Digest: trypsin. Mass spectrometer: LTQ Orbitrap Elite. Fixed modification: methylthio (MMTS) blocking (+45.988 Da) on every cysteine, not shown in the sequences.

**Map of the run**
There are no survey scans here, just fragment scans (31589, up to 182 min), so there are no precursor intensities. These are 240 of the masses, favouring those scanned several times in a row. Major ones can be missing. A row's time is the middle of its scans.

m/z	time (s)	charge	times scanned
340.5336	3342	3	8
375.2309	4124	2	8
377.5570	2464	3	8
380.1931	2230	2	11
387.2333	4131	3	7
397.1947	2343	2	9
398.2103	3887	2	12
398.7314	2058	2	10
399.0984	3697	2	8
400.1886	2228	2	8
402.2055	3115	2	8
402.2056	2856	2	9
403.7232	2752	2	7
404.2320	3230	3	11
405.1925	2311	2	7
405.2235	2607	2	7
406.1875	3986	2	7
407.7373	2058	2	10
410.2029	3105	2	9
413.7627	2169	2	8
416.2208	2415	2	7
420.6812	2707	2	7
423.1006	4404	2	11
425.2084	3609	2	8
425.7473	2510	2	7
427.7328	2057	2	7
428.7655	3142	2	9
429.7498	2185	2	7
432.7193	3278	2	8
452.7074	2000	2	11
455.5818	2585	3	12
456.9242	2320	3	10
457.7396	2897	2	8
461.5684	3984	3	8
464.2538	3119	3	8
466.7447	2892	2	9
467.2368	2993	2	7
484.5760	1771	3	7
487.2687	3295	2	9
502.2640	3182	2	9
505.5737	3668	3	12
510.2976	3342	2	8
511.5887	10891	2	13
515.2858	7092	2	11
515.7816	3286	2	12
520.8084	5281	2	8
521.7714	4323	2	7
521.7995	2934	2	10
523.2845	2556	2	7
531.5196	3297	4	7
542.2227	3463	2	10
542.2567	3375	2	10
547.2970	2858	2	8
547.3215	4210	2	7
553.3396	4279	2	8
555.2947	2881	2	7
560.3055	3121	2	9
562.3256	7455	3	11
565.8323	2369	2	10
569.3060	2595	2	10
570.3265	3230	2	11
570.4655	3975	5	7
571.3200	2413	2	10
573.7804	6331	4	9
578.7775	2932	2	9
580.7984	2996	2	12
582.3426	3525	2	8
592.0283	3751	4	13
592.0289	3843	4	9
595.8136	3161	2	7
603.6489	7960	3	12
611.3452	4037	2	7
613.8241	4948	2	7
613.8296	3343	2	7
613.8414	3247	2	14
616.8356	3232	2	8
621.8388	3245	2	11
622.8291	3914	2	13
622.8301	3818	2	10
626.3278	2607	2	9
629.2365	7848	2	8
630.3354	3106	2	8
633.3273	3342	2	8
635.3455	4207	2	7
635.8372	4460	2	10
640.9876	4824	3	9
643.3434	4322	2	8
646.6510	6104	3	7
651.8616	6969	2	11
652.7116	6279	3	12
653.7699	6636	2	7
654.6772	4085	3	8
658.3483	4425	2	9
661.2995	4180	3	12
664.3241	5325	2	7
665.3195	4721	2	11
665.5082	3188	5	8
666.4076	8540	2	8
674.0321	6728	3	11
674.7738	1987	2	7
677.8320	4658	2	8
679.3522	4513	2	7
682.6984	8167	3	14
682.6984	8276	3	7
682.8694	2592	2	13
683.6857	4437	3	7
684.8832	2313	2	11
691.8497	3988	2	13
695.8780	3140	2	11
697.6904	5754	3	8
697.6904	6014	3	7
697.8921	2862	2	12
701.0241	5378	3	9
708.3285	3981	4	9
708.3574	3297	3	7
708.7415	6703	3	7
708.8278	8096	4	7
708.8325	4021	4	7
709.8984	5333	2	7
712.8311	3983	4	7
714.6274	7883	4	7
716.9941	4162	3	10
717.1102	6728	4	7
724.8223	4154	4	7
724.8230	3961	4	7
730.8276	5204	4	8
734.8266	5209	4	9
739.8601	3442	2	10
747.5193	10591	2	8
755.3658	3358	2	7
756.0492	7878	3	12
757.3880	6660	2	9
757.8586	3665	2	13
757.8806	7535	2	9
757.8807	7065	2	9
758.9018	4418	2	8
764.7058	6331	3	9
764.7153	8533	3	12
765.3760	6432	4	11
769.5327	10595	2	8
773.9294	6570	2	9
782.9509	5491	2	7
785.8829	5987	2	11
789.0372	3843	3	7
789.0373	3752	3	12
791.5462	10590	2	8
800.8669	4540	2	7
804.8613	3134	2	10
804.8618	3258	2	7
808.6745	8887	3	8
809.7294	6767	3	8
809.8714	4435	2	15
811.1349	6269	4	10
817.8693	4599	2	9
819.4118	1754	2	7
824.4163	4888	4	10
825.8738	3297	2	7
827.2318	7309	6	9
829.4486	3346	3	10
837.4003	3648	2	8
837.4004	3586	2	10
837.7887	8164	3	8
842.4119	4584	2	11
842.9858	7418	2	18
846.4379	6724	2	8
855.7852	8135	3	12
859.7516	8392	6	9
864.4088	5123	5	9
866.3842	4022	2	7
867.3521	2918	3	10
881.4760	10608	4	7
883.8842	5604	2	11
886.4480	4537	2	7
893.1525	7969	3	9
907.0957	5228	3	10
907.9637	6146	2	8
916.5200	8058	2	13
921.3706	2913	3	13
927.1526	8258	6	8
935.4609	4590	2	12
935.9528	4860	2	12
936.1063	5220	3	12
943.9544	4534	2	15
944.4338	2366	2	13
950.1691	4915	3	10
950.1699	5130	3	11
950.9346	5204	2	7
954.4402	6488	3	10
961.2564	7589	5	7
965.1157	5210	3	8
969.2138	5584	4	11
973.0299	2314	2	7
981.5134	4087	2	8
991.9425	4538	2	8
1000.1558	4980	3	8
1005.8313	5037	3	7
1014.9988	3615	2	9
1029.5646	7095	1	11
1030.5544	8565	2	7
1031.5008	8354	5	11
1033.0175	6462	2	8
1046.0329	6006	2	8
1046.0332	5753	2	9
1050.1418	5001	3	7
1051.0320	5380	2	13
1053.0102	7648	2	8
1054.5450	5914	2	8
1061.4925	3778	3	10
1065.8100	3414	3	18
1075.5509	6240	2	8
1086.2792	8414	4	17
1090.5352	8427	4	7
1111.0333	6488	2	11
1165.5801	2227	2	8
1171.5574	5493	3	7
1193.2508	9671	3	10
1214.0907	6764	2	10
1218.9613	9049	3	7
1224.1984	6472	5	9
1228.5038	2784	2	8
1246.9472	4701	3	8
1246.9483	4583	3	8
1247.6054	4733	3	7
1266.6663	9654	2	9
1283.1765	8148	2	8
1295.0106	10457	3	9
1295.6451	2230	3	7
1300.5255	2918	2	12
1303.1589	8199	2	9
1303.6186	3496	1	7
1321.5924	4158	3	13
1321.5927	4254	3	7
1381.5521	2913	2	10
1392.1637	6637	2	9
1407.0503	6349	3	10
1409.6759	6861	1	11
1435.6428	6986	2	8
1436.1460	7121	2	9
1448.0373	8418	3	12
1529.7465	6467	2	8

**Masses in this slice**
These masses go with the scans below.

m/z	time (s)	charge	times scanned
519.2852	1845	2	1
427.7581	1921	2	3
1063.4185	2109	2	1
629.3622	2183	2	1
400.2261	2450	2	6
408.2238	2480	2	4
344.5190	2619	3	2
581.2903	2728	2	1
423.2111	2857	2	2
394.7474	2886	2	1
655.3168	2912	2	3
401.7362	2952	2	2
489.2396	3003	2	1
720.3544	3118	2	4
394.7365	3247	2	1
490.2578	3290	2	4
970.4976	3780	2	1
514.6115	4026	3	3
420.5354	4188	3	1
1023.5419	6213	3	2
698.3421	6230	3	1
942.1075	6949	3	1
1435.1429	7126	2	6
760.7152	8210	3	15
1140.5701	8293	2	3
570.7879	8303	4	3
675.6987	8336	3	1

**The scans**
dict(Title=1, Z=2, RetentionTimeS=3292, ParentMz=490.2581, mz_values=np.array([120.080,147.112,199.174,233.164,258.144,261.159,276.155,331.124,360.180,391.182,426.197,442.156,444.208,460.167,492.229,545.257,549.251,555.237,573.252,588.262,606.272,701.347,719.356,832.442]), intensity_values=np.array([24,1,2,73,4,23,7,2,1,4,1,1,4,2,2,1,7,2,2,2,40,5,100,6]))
Putative peptide: FILGGTDEK
How sure: secure, 99%
Ion assignments: y1 +K at 147.112, y2 +E at 276.155, y3 +D at 391.182, y4 +T at 492.229, y5 +G at 549.251, y6 +G at 606.272, y7 +L at 719.356, y7(2+) at 360.180, y8 +I at 832.442, b2 +FI at 261.159, y2-H2O at 258.144, y6-H2O at 588.262, y7-H2O at 701.347, a2 at 233.164, GGTD internal at 331.124, imm F at 120.080

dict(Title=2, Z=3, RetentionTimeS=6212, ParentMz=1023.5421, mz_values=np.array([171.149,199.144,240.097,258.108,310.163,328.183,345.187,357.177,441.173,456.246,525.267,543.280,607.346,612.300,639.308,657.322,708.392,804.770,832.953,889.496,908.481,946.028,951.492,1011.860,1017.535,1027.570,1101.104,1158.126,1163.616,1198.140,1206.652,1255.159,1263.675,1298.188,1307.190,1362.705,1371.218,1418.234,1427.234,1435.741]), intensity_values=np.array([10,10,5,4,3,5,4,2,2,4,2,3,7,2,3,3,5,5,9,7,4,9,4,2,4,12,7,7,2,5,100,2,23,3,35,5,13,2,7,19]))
Putative peptide: VVEQSNPNFYLISQVTRQGTVTPSLYK
How sure: secure, 99%
Ion assignments: y5 at 607.346, y6 +T at 708.392, y15(2+) at 832.953, y16(2+) +I at 889.496, y18(2+) +YL at 1027.570, y19(2+) +F at 1101.104, y20(2+) +N at 1158.126, y21(2+) +P at 1206.652, y22(2+) +N at 1263.675, y23(2+) +S at 1307.190, y24(2+) +Q at 1371.218, y25(2+) +E at 1435.741, b2 +VV at 199.144, b4 +EQ at 456.246, b5 +S at 543.280, b6 +N at 657.322, y21-NH3(2+) at 1198.140, y22-NH3(2+) at 1255.159, y23-H2O(2+) at 1298.188, y24-NH3(2+) at 1362.705, y25-NH3(2+) at 1427.234, b5-H2O at 525.267, b6-H2O at 639.308, a2 at 171.149, precursor-H2O(3+) at 1017.535, EQ-H2O internal at 240.097, EQ internal at 258.108, VEQ internal at 357.177

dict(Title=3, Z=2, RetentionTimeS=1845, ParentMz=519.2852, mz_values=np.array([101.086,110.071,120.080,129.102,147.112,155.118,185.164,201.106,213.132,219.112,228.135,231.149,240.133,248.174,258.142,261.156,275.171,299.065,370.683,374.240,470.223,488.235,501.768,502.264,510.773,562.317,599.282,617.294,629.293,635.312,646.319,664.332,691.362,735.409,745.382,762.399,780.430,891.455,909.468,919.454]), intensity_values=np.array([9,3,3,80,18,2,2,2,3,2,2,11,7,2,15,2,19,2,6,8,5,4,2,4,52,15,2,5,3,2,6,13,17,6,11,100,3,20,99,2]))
Putative peptide: KFAESTVQK
How sure: secure, 99%
Ion assignments: y1 +K at 147.112, y2 +Q at 275.171, y3 +V at 374.240, y5 +ST at 562.317, y6 +E at 691.362, y7 +A at 762.399, y8 +F at 909.468, b6 at 664.332, b8 +VQ at 891.455, y1-H2O at 129.102, y2-NH3 at 258.142, b6-H2O at 646.319, b7-H2O at 745.382, a2 at 248.174, precursor-NH3(2+) at 510.773, FA internal at 219.112, VQ internal at 228.135, imm F at 120.080

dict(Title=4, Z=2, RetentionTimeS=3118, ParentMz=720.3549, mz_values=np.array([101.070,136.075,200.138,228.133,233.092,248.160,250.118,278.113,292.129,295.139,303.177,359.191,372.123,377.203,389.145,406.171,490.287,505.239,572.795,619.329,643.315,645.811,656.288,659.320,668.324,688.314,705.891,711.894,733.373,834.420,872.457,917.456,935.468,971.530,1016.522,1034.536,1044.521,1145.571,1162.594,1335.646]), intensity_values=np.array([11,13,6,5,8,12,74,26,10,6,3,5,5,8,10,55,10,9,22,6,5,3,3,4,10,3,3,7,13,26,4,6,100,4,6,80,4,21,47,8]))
Putative peptide: NYQVTTNELETK
How sure: secure, 99%
Ion assignments: y2 +TK at 248.160, y3 +E at 377.203, y4 +L at 490.287, y5 +E at 619.329, y6 +N at 733.373, y7 +T at 834.420, y8 +T at 935.468, y9 +V at 1034.536, y10 +Q at 1162.594, b2 +NY at 278.113, b3 +Q at 406.171, b4 +V at 505.239, y3-H2O at 359.191, y8-H2O at 917.456, y9-H2O at 1016.522, y10-NH3 at 1145.571, y10-H2O(2+) at 572.795, b3-NH3 at 389.145, a2 at 250.118, QV-CO internal at 200.138, QV internal at 228.133, YQ internal at 292.129, imm Q at 101.070, imm Y at 136.075

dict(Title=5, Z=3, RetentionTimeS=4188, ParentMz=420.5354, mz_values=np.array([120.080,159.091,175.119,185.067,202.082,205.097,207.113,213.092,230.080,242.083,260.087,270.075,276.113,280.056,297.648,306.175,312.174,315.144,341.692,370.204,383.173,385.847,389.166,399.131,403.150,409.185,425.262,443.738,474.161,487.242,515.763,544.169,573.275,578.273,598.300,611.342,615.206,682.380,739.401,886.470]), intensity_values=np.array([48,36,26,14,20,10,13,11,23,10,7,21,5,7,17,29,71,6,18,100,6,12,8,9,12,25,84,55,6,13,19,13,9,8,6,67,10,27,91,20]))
Putative peptide: NDGSFGAWLHR
How sure: secure, 99%
Ion assignments: y1 +R at 175.119, y2 +H at 312.174, y3 +L at 425.262, y4 +W at 611.342, y4(2+) at 306.175, y5 +A at 682.380, y5(2+) at 341.692, y6 +G at 739.401, y6(2+) at 370.204, y7 +F at 886.470, y7(2+) at 443.738, y9(2+) +GS at 515.763, y10(2+) +D at 573.275, b2 +ND at 230.080, b3-NH3 at 270.075, a2 at 202.082, FG internal at 205.097, DGS internal at 260.087, GAW internal at 315.144, imm F at 120.080, imm W at 159.091

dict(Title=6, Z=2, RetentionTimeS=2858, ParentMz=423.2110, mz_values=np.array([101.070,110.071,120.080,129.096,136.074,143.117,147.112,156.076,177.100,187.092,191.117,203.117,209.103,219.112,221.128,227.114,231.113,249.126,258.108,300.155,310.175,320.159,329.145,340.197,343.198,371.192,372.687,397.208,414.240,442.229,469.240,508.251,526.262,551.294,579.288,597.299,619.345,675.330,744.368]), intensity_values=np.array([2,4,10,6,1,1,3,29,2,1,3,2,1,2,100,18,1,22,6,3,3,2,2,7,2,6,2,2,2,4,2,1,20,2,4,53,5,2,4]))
Putative peptide: TFAGELAH
How sure: secure, 99%
Ion assignments: y1 +H at 156.076, y2 +A at 227.114, y3 +L at 340.197, y4 +E at 469.240, y5 +G at 526.262, y6 +A at 597.299, y7 +F at 744.368, y7(2+) at 372.687, b2 +TF at 249.126, b3 +A at 320.159, y2-H2O at 209.103, y5-H2O at 508.251, y6-H2O at 579.288, b2-H2O at 231.113, a2 at 221.128, FA-CO internal at 191.117, FA internal at 219.112, AGE internal at 258.108, GEL internal at 300.155, AGEL internal at 371.192, imm H at 110.071, imm F at 120.080

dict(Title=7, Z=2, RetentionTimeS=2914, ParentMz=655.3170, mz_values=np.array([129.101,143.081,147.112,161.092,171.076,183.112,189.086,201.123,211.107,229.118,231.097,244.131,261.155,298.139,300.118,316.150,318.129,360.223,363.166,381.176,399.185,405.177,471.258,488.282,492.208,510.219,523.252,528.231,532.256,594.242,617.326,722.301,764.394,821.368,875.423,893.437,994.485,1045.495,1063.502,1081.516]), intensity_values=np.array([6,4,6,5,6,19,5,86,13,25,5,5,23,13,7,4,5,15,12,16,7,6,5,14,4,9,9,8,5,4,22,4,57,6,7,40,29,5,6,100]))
Putative peptide: EVSTEFEQVNK
How sure: secure, 99%
Ion assignments: y1 +K at 147.112, y2 +N at 261.155, y3 +V at 360.223, y4 +Q at 488.282, y5 +E at 617.326, y6 +F at 764.394, y7 +E at 893.437, y8 +T at 994.485, y9 +S at 1081.516, b2 +EV at 229.118, b3 +S at 316.150, y1-H2O at 129.101, y2-NH3 at 244.131, y4-NH3 at 471.258, y7-H2O at 875.423, y9-H2O at 1063.502, y9-H2O(2+) at 532.256, b2-H2O at 211.107, b3-H2O at 298.139, b4-H2O at 399.185, b5-H2O at 528.231, a2 at 201.123, ST-CO internal at 161.092, ST-H2O internal at 171.076, ST internal at 189.086, TE internal at 231.097, STE-H2O internal at 300.118, STE internal at 318.129, FEQ internal at 405.177

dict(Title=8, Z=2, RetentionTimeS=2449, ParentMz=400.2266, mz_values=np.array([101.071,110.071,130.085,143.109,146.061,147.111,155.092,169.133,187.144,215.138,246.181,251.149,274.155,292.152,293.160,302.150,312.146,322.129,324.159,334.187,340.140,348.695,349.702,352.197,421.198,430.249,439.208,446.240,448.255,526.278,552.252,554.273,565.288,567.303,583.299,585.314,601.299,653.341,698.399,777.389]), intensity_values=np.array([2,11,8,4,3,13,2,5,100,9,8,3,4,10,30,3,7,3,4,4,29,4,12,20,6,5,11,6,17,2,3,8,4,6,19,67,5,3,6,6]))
Putative peptide: TIHGIMK
How sure: uncertain, 55%
Other possibilities: something else (uncertain, 45%)
Ion assignments: y1 +K at 147.111, y4 +GIM at 448.255, y5 +H at 585.314, y5(2+) at 293.160, y6 +I at 698.399, y6(2+) at 349.702, b2 +TI at 215.138, b3 +H at 352.197, b6 +GIM at 653.341, y1-NH3 at 130.085, y4-H2O at 430.249, b3-H2O at 334.187, a2 at 187.144, IH internal at 251.149, GIM internal at 302.150, HGIM internal at 439.208, imm H at 110.071

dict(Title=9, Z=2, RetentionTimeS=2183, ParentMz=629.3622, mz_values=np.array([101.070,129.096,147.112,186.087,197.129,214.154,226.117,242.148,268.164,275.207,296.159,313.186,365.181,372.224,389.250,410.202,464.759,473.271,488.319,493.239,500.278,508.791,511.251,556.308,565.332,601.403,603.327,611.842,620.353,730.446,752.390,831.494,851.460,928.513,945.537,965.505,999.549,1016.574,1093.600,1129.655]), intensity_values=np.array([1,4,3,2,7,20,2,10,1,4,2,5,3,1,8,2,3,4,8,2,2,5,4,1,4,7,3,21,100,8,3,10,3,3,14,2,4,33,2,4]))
Putative peptide: QLANTEIVNKK
How sure: secure, 99%
Ion assignments: y1 +K at 147.112, y2 +K at 275.207, y3 +N at 389.250, y4 +V at 488.319, y5 +I at 601.403, y6 +E at 730.446, y7 +T at 831.494, y8 +N at 945.537, y8(2+) at 473.271, y9 +A at 1016.574, y9(2+) at 508.791, y10 +L at 1129.655, y10(2+) at 565.332, b2 +QL at 242.148, b3 +A at 313.186, b10(2+) at 556.308, y3-NH3 at 372.224, y8-NH3 at 928.513, y8-NH3(2+) at 464.759, y9-NH3 at 999.549, y9-NH3(2+) at 500.278, b3-NH3 at 296.159, b4-NH3 at 410.202, b5-NH3 at 511.251, b7-H2O at 752.390, b8-H2O at 851.460, b9-H2O at 965.505, b10-H2O at 1093.600, a1 at 101.070, a2 at 214.154, precursor-H2O(2+) at 620.353, AN internal at 186.087

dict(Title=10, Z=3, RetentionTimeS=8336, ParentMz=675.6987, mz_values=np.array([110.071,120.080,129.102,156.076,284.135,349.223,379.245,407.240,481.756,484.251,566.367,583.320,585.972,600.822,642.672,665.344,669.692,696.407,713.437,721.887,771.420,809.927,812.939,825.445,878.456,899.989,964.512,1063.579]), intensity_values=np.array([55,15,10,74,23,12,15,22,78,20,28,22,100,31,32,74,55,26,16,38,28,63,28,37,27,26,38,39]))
Putative peptide: VGIHSIEDLVHEIVTVGAH
How sure: secure, 99%
Ion assignments: y1 +H at 156.076, y3 +GA at 284.135, y5 +TV at 484.251, y6 +V at 583.320, y7 +I at 696.407, y8 +E at 825.445, y9(2+) +H at 481.756, y15(2+) at 809.927, y16(2+) +H at 878.456, y16(3+) at 585.972, y18(3+) +GI at 642.672, b4 at 407.240, b9 at 964.512, b10 +V at 1063.579, b11(2+) +H at 600.822, b12(2+) +E at 665.344, b13(2+) +I at 721.887, b14(2+) +V at 771.420, b17(2+) +TVG at 899.989, b15-H2O(2+) at 812.939, a2 at 129.102, a4 at 379.245, precursor-H2O(3+) at 669.692, imm H at 110.071

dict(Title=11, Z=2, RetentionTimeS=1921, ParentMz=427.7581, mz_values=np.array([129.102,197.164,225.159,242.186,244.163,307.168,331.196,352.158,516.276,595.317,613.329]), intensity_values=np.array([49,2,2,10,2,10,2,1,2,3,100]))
Putative peptide: KLDTHIK
How sure: uncertain, 40%
Other possibilities: something else (uncertain, 60%)
Ion assignments: y5 at 613.329, y5(2+) at 307.168, b2 +KL at 242.186, b5 +DTH at 595.317, y1-H2O at 129.102, b2-NH3 at 225.159

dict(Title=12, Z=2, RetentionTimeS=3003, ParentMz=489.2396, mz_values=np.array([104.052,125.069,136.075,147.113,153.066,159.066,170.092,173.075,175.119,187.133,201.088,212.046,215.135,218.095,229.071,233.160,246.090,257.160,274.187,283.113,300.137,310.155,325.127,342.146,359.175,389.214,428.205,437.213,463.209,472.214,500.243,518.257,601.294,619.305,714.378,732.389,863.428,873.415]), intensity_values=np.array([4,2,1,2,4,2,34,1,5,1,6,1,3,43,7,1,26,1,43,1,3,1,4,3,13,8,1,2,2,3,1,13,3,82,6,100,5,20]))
Putative peptide: NMLTEDVR
How sure: secure, 99%
Ion assignments: y1 +R at 175.119, y2 +V at 274.187, y3 +D at 389.214, y4 +E at 518.257, y5 +T at 619.305, y5(2+) at 310.155, y6 +L at 732.389, y7 +M at 863.428, b2 +NM at 246.090, b3 +L at 359.175, y2-NH3 at 257.160, y4-H2O at 500.243, y5-H2O at 601.294, y6-H2O at 714.378, b3-NH3 at 342.146, a2 at 218.095, imm M at 104.052

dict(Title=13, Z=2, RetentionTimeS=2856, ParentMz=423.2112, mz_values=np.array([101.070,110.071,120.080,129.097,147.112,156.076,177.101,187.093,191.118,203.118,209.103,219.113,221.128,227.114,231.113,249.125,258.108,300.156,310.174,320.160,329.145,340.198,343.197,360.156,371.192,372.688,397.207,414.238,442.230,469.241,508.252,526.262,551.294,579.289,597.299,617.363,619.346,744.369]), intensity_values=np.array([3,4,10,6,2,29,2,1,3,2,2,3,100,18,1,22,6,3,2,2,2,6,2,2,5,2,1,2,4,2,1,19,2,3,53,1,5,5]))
The same precursor as scan 6 and at about the same time. Recurring here: that scan's y1, y2, y3, y4, y5, y6, y7 and y7(2+).
Putative peptide: TFAGELAH
How sure: secure, 99%
Ion assignments: y1 +H at 156.076, y2 +A at 227.114, y3 +L at 340.198, y4 +E at 469.241, y5 +G at 526.262, y6 +A at 597.299, y7 +F at 744.369, y7(2+) at 372.688, b2 +TF at 249.125, b3 +A at 320.160, y2-H2O at 209.103, y5-H2O at 508.252, y6-H2O at 579.289, b2-H2O at 231.113, a2 at 221.128, FA-CO internal at 191.118, FA internal at 219.113, AGE internal at 258.108, GEL internal at 300.156, AGEL internal at 371.192, imm H at 110.071, imm F at 120.080

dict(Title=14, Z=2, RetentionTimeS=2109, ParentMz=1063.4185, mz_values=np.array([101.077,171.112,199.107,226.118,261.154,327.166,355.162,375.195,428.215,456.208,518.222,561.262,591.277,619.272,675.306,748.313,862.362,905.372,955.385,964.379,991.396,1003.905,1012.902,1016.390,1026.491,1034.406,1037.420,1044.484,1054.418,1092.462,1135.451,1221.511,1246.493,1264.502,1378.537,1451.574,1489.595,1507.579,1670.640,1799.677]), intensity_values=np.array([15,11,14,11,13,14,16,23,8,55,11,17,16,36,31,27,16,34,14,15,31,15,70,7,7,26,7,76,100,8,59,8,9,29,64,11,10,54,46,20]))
Putative peptide: TPQEYENETEDDNGENNK
How sure: probable, 90%
Ion assignments: y2 +NK at 261.154, y3 +N at 375.195, y5 +GE at 561.262, y6 +N at 675.306, y8 +DD at 905.372, y9 +E at 1034.406, y10 +T at 1135.451, y11 +E at 1264.502, y12 +N at 1378.537, y13 +E at 1507.579, y14 +Y at 1670.640, y15 +E at 1799.677, y16(2+) +Q at 964.379, y17(2+) +P at 1012.902, b2 +TP at 199.107, b3 +Q at 327.166, b4 +E at 456.208, b5 +Y at 619.272, b6 +E at 748.313, b7 +N at 862.362, b8 +E at 991.396, b9 +T at 1092.462, b10 +E at 1221.511, y9-H2O at 1016.390, y11-H2O at 1246.493, y13-H2O at 1489.595, y16-H2O(2+) at 955.385, y17-H2O(2+) at 1003.905, a2 at 171.112, a4 at 428.215, a5 at 591.277, precursor-H2O(2+) at 1054.418, PQ internal at 226.118, PQE internal at 355.162, PQEY internal at 518.222

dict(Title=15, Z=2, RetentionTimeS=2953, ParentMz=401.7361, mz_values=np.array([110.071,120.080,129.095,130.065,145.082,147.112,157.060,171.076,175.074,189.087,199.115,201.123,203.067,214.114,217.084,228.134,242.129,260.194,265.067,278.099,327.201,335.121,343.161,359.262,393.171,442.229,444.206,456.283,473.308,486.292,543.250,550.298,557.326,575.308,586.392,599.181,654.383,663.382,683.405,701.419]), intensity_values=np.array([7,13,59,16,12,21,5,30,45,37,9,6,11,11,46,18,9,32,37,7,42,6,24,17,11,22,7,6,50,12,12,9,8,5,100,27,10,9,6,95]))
Putative peptide: TDINVLK
How sure: secure, 99%
Ion assignments: y1 +K at 147.112, y2 +L at 260.194, y3 +V at 359.262, y4 +N at 473.308, y5 +I at 586.392, y6 +D at 701.419, b2 +TD at 217.084, b4 +IN at 444.206, y4-NH3 at 456.283, y6-H2O at 683.405, a2 at 189.087, IN internal at 228.134, INV internal at 327.201, DIN internal at 343.161, DINV internal at 442.229

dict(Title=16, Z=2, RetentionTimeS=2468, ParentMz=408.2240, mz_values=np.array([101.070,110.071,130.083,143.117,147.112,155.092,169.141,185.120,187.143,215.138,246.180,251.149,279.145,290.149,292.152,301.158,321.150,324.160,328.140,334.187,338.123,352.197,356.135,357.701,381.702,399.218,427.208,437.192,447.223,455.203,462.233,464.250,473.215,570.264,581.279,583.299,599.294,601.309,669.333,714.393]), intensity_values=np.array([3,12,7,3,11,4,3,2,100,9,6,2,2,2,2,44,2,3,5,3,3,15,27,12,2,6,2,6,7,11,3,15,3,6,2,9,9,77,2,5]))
Putative peptide: TLHVMSK
How sure: uncertain, 45%
Other possibilities: TIHGIM(ox)K (outside chance, 15%); something else (uncertain, 40%)
The fragments do not clearly separate these candidates.
Ion assignments, assuming the first: y1 +K at 147.112, y4 +VMS at 464.250, y5 +H at 601.309, y5(2+) at 301.158, y6 +L at 714.393, y6(2+) at 357.701, b2 +TL at 215.138, b3 +H at 352.197, b6 +VMS at 669.333, y1-NH3 at 130.083, y4-NH3 at 447.223, y5-H2O at 583.299, y5-H2O(2+) at 292.152, b3-H2O at 334.187, a2 at 187.143, precursor-H2O(2+) at 399.218, LH internal at 251.149, HVMS internal at 455.203, imm H at 110.071

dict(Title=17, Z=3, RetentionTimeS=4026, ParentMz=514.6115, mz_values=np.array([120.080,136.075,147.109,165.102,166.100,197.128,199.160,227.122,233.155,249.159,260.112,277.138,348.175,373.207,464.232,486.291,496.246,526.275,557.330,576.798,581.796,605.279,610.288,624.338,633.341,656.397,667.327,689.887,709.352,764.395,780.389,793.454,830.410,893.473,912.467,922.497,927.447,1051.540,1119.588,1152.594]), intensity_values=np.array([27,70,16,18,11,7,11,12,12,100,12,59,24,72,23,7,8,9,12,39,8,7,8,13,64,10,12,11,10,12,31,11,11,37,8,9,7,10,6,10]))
Putative peptide: YILTEEHVAIPEK
How sure: secure, 99%
Ion assignments: y3 +PEK at 373.207, y4 +I at 486.291, y5 +A at 557.330, y6 +V at 656.397, y7 +H at 793.454, y8 +E at 922.497, y9 +E at 1051.540, y9(2+) at 526.275, y10 +T at 1152.594, y10(2+) at 576.798, y11(2+) +L at 633.341, y12(2+) +I at 689.887, y11-H2O(2+) at 624.338, a2 at 249.159, imm Y at 136.075

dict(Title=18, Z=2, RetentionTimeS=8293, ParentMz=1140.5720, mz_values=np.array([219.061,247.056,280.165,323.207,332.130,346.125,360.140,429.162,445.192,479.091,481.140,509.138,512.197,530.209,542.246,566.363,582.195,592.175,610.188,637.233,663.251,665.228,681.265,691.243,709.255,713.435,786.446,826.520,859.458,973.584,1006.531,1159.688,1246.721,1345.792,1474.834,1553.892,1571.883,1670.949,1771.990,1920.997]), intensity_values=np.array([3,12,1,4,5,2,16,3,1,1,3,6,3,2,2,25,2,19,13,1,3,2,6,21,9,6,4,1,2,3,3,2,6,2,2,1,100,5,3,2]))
Putative peptide: PCICTVPEVSSVFIFPPKPK
How sure: secure, 99%
Ion assignments: y5 at 566.363, y6 +F at 713.435, y7 +I at 826.520, y8 +F at 973.584, y10 +SV at 1159.688, y11 +S at 1246.721, y12 +V at 1345.792, y13 +E at 1474.834, y14 +P at 1571.883, y14(2+) at 786.446, y15 +V at 1670.949, y16 +T at 1771.990, y17 +C at 1920.997, b2 +PC at 247.056, b3 +I at 360.140, b4 +C at 509.138, b5 +T at 610.188, b6 +V at 709.255, b5-H2O at 592.175, b6-H2O at 691.243, a2 at 219.061, a4 at 481.140, a5 at 582.195, PPK internal at 323.207

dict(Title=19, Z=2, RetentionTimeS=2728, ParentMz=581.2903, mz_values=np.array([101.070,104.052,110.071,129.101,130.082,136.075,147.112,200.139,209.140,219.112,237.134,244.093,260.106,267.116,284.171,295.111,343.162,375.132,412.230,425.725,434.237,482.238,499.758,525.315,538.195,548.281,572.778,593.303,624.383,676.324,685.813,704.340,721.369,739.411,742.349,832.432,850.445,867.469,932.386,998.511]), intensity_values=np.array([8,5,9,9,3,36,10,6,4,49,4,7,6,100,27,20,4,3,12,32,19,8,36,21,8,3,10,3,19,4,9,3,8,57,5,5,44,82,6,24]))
Putative peptide: YMQDVLQHK
How sure: secure, 99%
Ion assignments: y1 +K at 147.112, y2 +H at 284.171, y3 +Q at 412.230, y4 +L at 525.315, y5 +V at 624.383, y6 +D at 739.411, y7 +Q at 867.469, y7(2+) at 434.237, y8 +M at 998.511, y8(2+) at 499.758, b2 +YM at 295.111, b4 +QD at 538.195, y1-H2O at 129.101, y7-NH3 at 850.445, y7-NH3(2+) at 425.725, a2 at 267.116, precursor-NH3(2+) at 572.778, QD internal at 244.093, MQ internal at 260.106, QDV internal at 343.162, MQD internal at 375.132, imm Q at 101.070, imm M at 104.052, imm H at 110.071, imm Y at 136.075

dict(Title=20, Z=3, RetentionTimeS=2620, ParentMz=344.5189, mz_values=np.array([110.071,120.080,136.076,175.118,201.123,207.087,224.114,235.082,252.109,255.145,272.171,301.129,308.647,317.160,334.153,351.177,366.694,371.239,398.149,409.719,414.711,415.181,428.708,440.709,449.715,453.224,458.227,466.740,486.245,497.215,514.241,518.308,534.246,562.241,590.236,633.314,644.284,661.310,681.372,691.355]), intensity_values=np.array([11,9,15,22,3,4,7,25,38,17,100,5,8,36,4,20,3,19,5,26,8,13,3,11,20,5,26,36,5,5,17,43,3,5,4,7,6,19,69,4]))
Putative peptide: VNHYFVPR
How sure: secure, 99%
Ion assignments: y1 +R at 175.118, y2 +P at 272.171, y3 +V at 371.239, y4 +F at 518.308, y5 +Y at 681.372, y6(2+) +H at 409.719, y7(2+) +N at 466.740, b3 +VNH at 351.177, b4 +Y at 514.241, b5 +F at 661.310, y2-NH3 at 255.145, y7-NH3(2+) at 458.227, b3-NH3 at 334.153, b4-NH3 at 497.215, b5-NH3 at 644.284, a4 at 486.245, a5 at 633.314, NH-CO internal at 224.114, NH internal at 252.109, HY internal at 301.129, NHYF internal at 562.241, imm H at 110.071, imm F at 120.080, imm Y at 136.076

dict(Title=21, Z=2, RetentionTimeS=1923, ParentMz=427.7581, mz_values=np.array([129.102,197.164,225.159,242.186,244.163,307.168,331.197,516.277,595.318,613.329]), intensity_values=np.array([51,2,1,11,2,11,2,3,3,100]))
Putative peptide: KLDTHIK
How sure: uncertain, 45%
Other possibilities: something else (uncertain, 55%)
Ion assignments: y5 at 613.329, y5(2+) at 307.168, b2 +KL at 242.186, b5 +DTH at 595.318, y1-H2O at 129.102, b2-NH3 at 225.159

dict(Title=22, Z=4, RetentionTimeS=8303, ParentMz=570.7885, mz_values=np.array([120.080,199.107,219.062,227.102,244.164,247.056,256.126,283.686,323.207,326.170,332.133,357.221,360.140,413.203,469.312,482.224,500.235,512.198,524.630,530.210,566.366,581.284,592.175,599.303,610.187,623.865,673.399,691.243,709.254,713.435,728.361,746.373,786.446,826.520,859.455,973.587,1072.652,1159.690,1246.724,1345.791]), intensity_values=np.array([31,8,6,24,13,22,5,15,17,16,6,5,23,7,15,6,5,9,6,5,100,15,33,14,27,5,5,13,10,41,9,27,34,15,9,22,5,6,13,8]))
Same neutral mass as scan 18, in a different charge state and at about the same time. Recurring here: that scan's y5, y6, y7, y8, y10, y11, y12 and y14(2+).
Putative peptide: PCICTVPEVSSVFIFPPKPK
How sure: secure, 99%
Ion assignments: y2 +PK at 244.164, y4 +PK at 469.312, y5 +P at 566.366, y5(2+) at 283.686, y6 +F at 713.435, y6(2+) at 357.221, y7 +I at 826.520, y8 +F at 973.587, y9 +V at 1072.652, y10 +S at 1159.690, y11 +S at 1246.724, y11(2+) at 623.865, y12 +V at 1345.791, y12(2+) at 673.399, y14(2+) +PE at 786.446, y14(3+) at 524.630, y19(3+) at 728.361, b2 +PC at 247.056, b3 +I at 360.140, b5 +CT at 610.187, b6 +V at 709.254, b5-H2O at 592.175, b6-H2O at 691.243, a2 at 219.062, PE-CO internal at 199.107, PE internal at 227.102, PPK internal at 323.207, VPE internal at 326.170, PEVS internal at 413.203, PEVSS internal at 500.235, PEVSSV internal at 599.303, imm F at 120.080

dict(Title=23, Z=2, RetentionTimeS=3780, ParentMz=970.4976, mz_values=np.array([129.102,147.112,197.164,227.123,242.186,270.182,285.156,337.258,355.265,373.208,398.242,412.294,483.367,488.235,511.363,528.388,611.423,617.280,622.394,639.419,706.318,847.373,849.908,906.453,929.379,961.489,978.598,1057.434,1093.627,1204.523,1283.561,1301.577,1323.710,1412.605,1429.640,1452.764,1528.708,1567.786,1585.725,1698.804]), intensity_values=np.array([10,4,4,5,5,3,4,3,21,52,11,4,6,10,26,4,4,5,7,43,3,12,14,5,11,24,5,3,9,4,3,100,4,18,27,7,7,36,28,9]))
Putative peptide: KLIGVQPEIDTEEDPEK
How sure: secure, 99%
Ion assignments: y1 +K at 147.112, y3 +PE at 373.208, y4 +D at 488.235, y5 +E at 617.280, y7 +TE at 847.373, y10 +EID at 1204.523, y11 +P at 1301.577, y12 +Q at 1429.640, y13 +V at 1528.708, y14 +G at 1585.725, y15 +I at 1698.804, y15(2+) at 849.908, y16(2+) +L at 906.453, b2 +KL at 242.186, b3 +I at 355.265, b4 +G at 412.294, b5 +V at 511.363, b6 +Q at 639.419, b9 +PEI at 978.598, b10 +D at 1093.627, b12 +TE at 1323.710, b13 +E at 1452.764, b14 +D at 1567.786, y1-H2O at 129.102, y11-H2O at 1283.561, y12-NH3 at 1412.605, y12-H2O(2+) at 706.318, b3-H2O at 337.258, b6-NH3 at 622.394, a5 at 483.367, a6 at 611.423, precursor-H2O(2+) at 961.489, IGV internal at 270.182, GVQ internal at 285.156, IGVQ internal at 398.242

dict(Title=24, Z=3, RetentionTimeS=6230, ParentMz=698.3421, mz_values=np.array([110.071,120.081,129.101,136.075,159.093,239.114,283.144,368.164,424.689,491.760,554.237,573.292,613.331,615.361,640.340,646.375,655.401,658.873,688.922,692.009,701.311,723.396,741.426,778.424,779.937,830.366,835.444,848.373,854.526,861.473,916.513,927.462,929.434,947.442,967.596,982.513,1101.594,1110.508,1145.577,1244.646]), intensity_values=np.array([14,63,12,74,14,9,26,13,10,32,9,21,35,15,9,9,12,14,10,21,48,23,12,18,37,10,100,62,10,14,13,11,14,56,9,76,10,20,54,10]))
Putative peptide: HTEWFFVYFGYSRPQK via the M+1 peak
How sure: secure, 99%
Ion assignments: y5 at 615.361, y6 +Y at 778.424, y7 +G at 835.444, y8 +F at 982.513, y8(2+) at 491.760, y9 +Y at 1145.577, y9(2+) at 573.292, y10 +V at 1244.646, y14(2+) at 927.462, b2 +HT at 239.114, b4 +EW at 554.237, b5 +F at 701.311, b6 +F at 848.373, b6(2+) at 424.689, b7 +V at 947.442, b8 +Y at 1110.508, b6-H2O at 830.366, b7-H2O at 929.434, precursor-H2O(3+) at 692.009, YFG internal at 368.164, imm H at 110.071, imm F at 120.081, imm Y at 136.075, imm W at 159.093

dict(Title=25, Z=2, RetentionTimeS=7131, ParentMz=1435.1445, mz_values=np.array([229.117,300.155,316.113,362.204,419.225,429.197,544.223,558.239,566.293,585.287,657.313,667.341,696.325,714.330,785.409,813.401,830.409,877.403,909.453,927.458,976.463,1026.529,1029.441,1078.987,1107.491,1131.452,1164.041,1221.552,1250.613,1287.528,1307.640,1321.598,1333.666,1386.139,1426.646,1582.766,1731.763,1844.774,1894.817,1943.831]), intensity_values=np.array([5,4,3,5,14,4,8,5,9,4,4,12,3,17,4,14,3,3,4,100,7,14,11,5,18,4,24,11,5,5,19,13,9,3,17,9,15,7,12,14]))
Putative peptide: VEAEDVGVYYCANLQELPYTFGGGTK
How sure: probable, 90%
Ion assignments: y4 at 362.204, y5 +G at 419.225, y6 +F at 566.293, y7 +T at 667.341, y8 +Y at 830.409, y9 +P at 927.458, b2 +VE at 229.117, b3 +A at 300.155, b4 +E at 429.197, b5 +D at 544.223, y9-H2O at 909.453, b10-H2O at 1107.491, precursor-NH3(2+) at 1426.646, AED internal at 316.113

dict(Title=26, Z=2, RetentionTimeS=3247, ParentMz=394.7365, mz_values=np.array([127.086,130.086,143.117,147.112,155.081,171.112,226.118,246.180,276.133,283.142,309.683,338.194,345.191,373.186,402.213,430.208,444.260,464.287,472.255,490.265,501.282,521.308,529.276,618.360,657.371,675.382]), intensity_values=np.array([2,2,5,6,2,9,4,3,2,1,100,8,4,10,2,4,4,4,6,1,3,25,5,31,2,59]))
Putative peptide: LGPGAFVK
How sure: secure, 99%
Ion assignments: y1 +K at 147.112, y2 +V at 246.180, y4 +AF at 464.287, y5 +G at 521.308, y6 +P at 618.360, y6(2+) at 309.683, y7 +G at 675.382, y7(2+) at 338.194, b2 +LG at 171.112, y1-NH3 at 130.086, a2 at 143.117, GP-CO internal at 127.086, GP internal at 155.081, PGA internal at 226.118, GAF internal at 276.133, GPGA internal at 283.142, PGAF internal at 373.186, PGAFV internal at 472.255

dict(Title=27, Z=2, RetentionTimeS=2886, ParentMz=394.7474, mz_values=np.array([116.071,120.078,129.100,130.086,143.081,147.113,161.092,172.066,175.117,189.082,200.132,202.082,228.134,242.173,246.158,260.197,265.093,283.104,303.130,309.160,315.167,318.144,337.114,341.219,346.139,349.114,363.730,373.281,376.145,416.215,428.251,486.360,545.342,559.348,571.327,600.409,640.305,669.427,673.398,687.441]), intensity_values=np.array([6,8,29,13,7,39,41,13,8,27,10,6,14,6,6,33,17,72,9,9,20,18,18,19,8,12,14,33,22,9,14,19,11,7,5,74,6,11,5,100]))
Putative peptide: TSNILLK
How sure: probable, 95%
Ion assignments: y1 +K at 147.113, y2 +L at 260.197, y3 +L at 373.281, y4 +I at 486.360, y5 +N at 600.409, y6 +S at 687.441, b3 +TSN at 303.130, b4 +I at 416.215, y1-NH3 at 130.086, y6-H2O at 669.427, a2 at 161.092, SN internal at 202.082, NI internal at 228.134, SNI internal at 315.167, NIL internal at 341.219, SNIL internal at 428.251

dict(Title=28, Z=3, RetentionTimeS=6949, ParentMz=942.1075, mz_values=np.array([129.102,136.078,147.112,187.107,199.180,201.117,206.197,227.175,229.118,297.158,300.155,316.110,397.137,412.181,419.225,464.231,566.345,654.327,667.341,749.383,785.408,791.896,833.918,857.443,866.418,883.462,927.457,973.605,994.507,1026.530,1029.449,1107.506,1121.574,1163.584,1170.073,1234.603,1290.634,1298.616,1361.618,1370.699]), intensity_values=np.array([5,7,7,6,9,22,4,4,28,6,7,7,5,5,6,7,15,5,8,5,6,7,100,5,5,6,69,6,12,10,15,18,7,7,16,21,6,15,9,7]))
Putative peptide: none found

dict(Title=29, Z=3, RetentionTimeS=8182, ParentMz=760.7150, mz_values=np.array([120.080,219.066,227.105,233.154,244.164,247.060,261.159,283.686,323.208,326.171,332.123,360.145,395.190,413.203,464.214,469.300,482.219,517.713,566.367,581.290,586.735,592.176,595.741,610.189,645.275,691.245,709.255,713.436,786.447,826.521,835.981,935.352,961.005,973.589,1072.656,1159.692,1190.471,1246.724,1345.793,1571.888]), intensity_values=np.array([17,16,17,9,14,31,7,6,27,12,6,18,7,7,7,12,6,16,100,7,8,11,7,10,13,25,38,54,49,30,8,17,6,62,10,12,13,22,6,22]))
Same neutral mass as scan 22, in a different charge state, but 2 min earlier. Recurring here: that scan's y6, y7, y8, y9, y10, y11, y12 and y14(2+).
Putative peptide: PCICTVPEVSSVFIFPPKPK
How sure: secure, 99%
Ion assignments: y2 +PK at 244.164, y5 +PPK at 566.367, y5(2+) at 283.686, y6 +F at 713.436, y7 +I at 826.521, y8 +F at 973.589, y9 +V at 1072.656, y10 +S at 1159.692, y11 +S at 1246.724, y12 +V at 1345.793, y14 +PE at 1571.888, y14(2+) at 786.447, y15(2+) +V at 835.981, y17(2+) +CT at 961.005, b2 +PC at 247.060, b3 +I at 360.145, b5 +CT at 610.189, b6 +V at 709.255, b8 +PE at 935.352, b5-H2O at 592.176, b6-H2O at 691.245, b11-H2O at 1190.471, PE internal at 227.105, FI internal at 261.159, PPK internal at 323.208, VPE internal at 326.171, PEVS internal at 413.203, imm F at 120.080

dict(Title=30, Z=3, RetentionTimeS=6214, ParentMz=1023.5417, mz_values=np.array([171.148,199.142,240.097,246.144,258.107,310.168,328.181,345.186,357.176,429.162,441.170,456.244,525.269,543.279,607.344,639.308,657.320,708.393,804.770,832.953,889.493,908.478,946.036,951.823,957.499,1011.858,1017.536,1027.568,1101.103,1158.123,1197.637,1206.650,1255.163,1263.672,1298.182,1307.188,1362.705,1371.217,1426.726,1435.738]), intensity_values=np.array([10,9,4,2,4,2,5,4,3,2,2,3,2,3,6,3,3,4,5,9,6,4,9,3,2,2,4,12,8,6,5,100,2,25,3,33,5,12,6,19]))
The same precursor as scan 2 and at about the same time. Recurring here: scan 2's y18(2+), y19(2+), y20(2+), y21(2+), y22(2+), y23(2+), y24(2+) and y25(2+).
Putative peptide: VVEQSNPNFYLISQVTRQGTVTPSLYK
How sure: secure, 99%
Ion assignments: y5 at 607.344, y6 +T at 708.393, y15(2+) at 832.953, y16(2+) +I at 889.493, y17(2+) +L at 946.036, y18(2+) +Y at 1027.568, y19(2+) +F at 1101.103, y20(2+) +N at 1158.123, y21(2+) +P at 1206.650, y22(2+) +N at 1263.672, y23(2+) +S at 1307.188, y24(2+) +Q at 1371.217, y25(2+) +E at 1435.738, y25(3+) at 957.499, b2 +VV at 199.142, b4 +EQ at 456.244, b5 +S at 543.279, b6 +N at 657.320, y21-H2O(2+) at 1197.637, y22-NH3(2+) at 1255.163, y23-H2O(2+) at 1298.182, y24-NH3(2+) at 1362.705, y25-H2O(2+) at 1426.726, b5-H2O at 525.269, b6-H2O at 639.308, a2 at 171.148, precursor-H2O(3+) at 1017.536, EQ-H2O internal at 240.097, EQ internal at 258.107, VEQ internal at 357.176

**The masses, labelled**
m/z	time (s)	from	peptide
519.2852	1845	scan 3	KFAESTVQK
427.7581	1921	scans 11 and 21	KLDTHIK (only a guess)
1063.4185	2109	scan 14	TPQEYENETEDDNGENNK
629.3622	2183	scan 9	QLANTEIVNKK
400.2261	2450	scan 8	TIHGIMK (uncertain)
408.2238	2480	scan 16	TLHVMSK (only a guess)
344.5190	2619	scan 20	VNHYFVPR
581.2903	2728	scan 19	YMQDVLQHK
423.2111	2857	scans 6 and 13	TFAGELAH
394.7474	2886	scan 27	TSNILLK
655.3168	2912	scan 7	EVSTEFEQVNK
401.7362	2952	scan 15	TDINVLK
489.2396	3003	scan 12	NMLTEDVR
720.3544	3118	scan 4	NYQVTTNELETK
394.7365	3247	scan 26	LGPGAFVK
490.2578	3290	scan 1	FILGGTDEK
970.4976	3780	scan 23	KLIGVQPEIDTEEDPEK
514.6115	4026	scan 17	YILTEEHVAIPEK
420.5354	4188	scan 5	NDGSFGAWLHR
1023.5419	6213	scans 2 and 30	VVEQSNPNFYLISQVTRQGTVTPSLYK
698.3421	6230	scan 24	HTEWFFVYFGYSRPQK via the M+1 peak
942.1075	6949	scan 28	unknown
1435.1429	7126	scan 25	VEAEDVGVYYCANLQELPYTFGGGTK
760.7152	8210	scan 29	PCICTVPEVSSVFIFPPKPK
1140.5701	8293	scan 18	PCICTVPEVSSVFIFPPKPK
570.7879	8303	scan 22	PCICTVPEVSSVFIFPPKPK
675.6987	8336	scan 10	VGIHSIEDLVHEIVTVGAH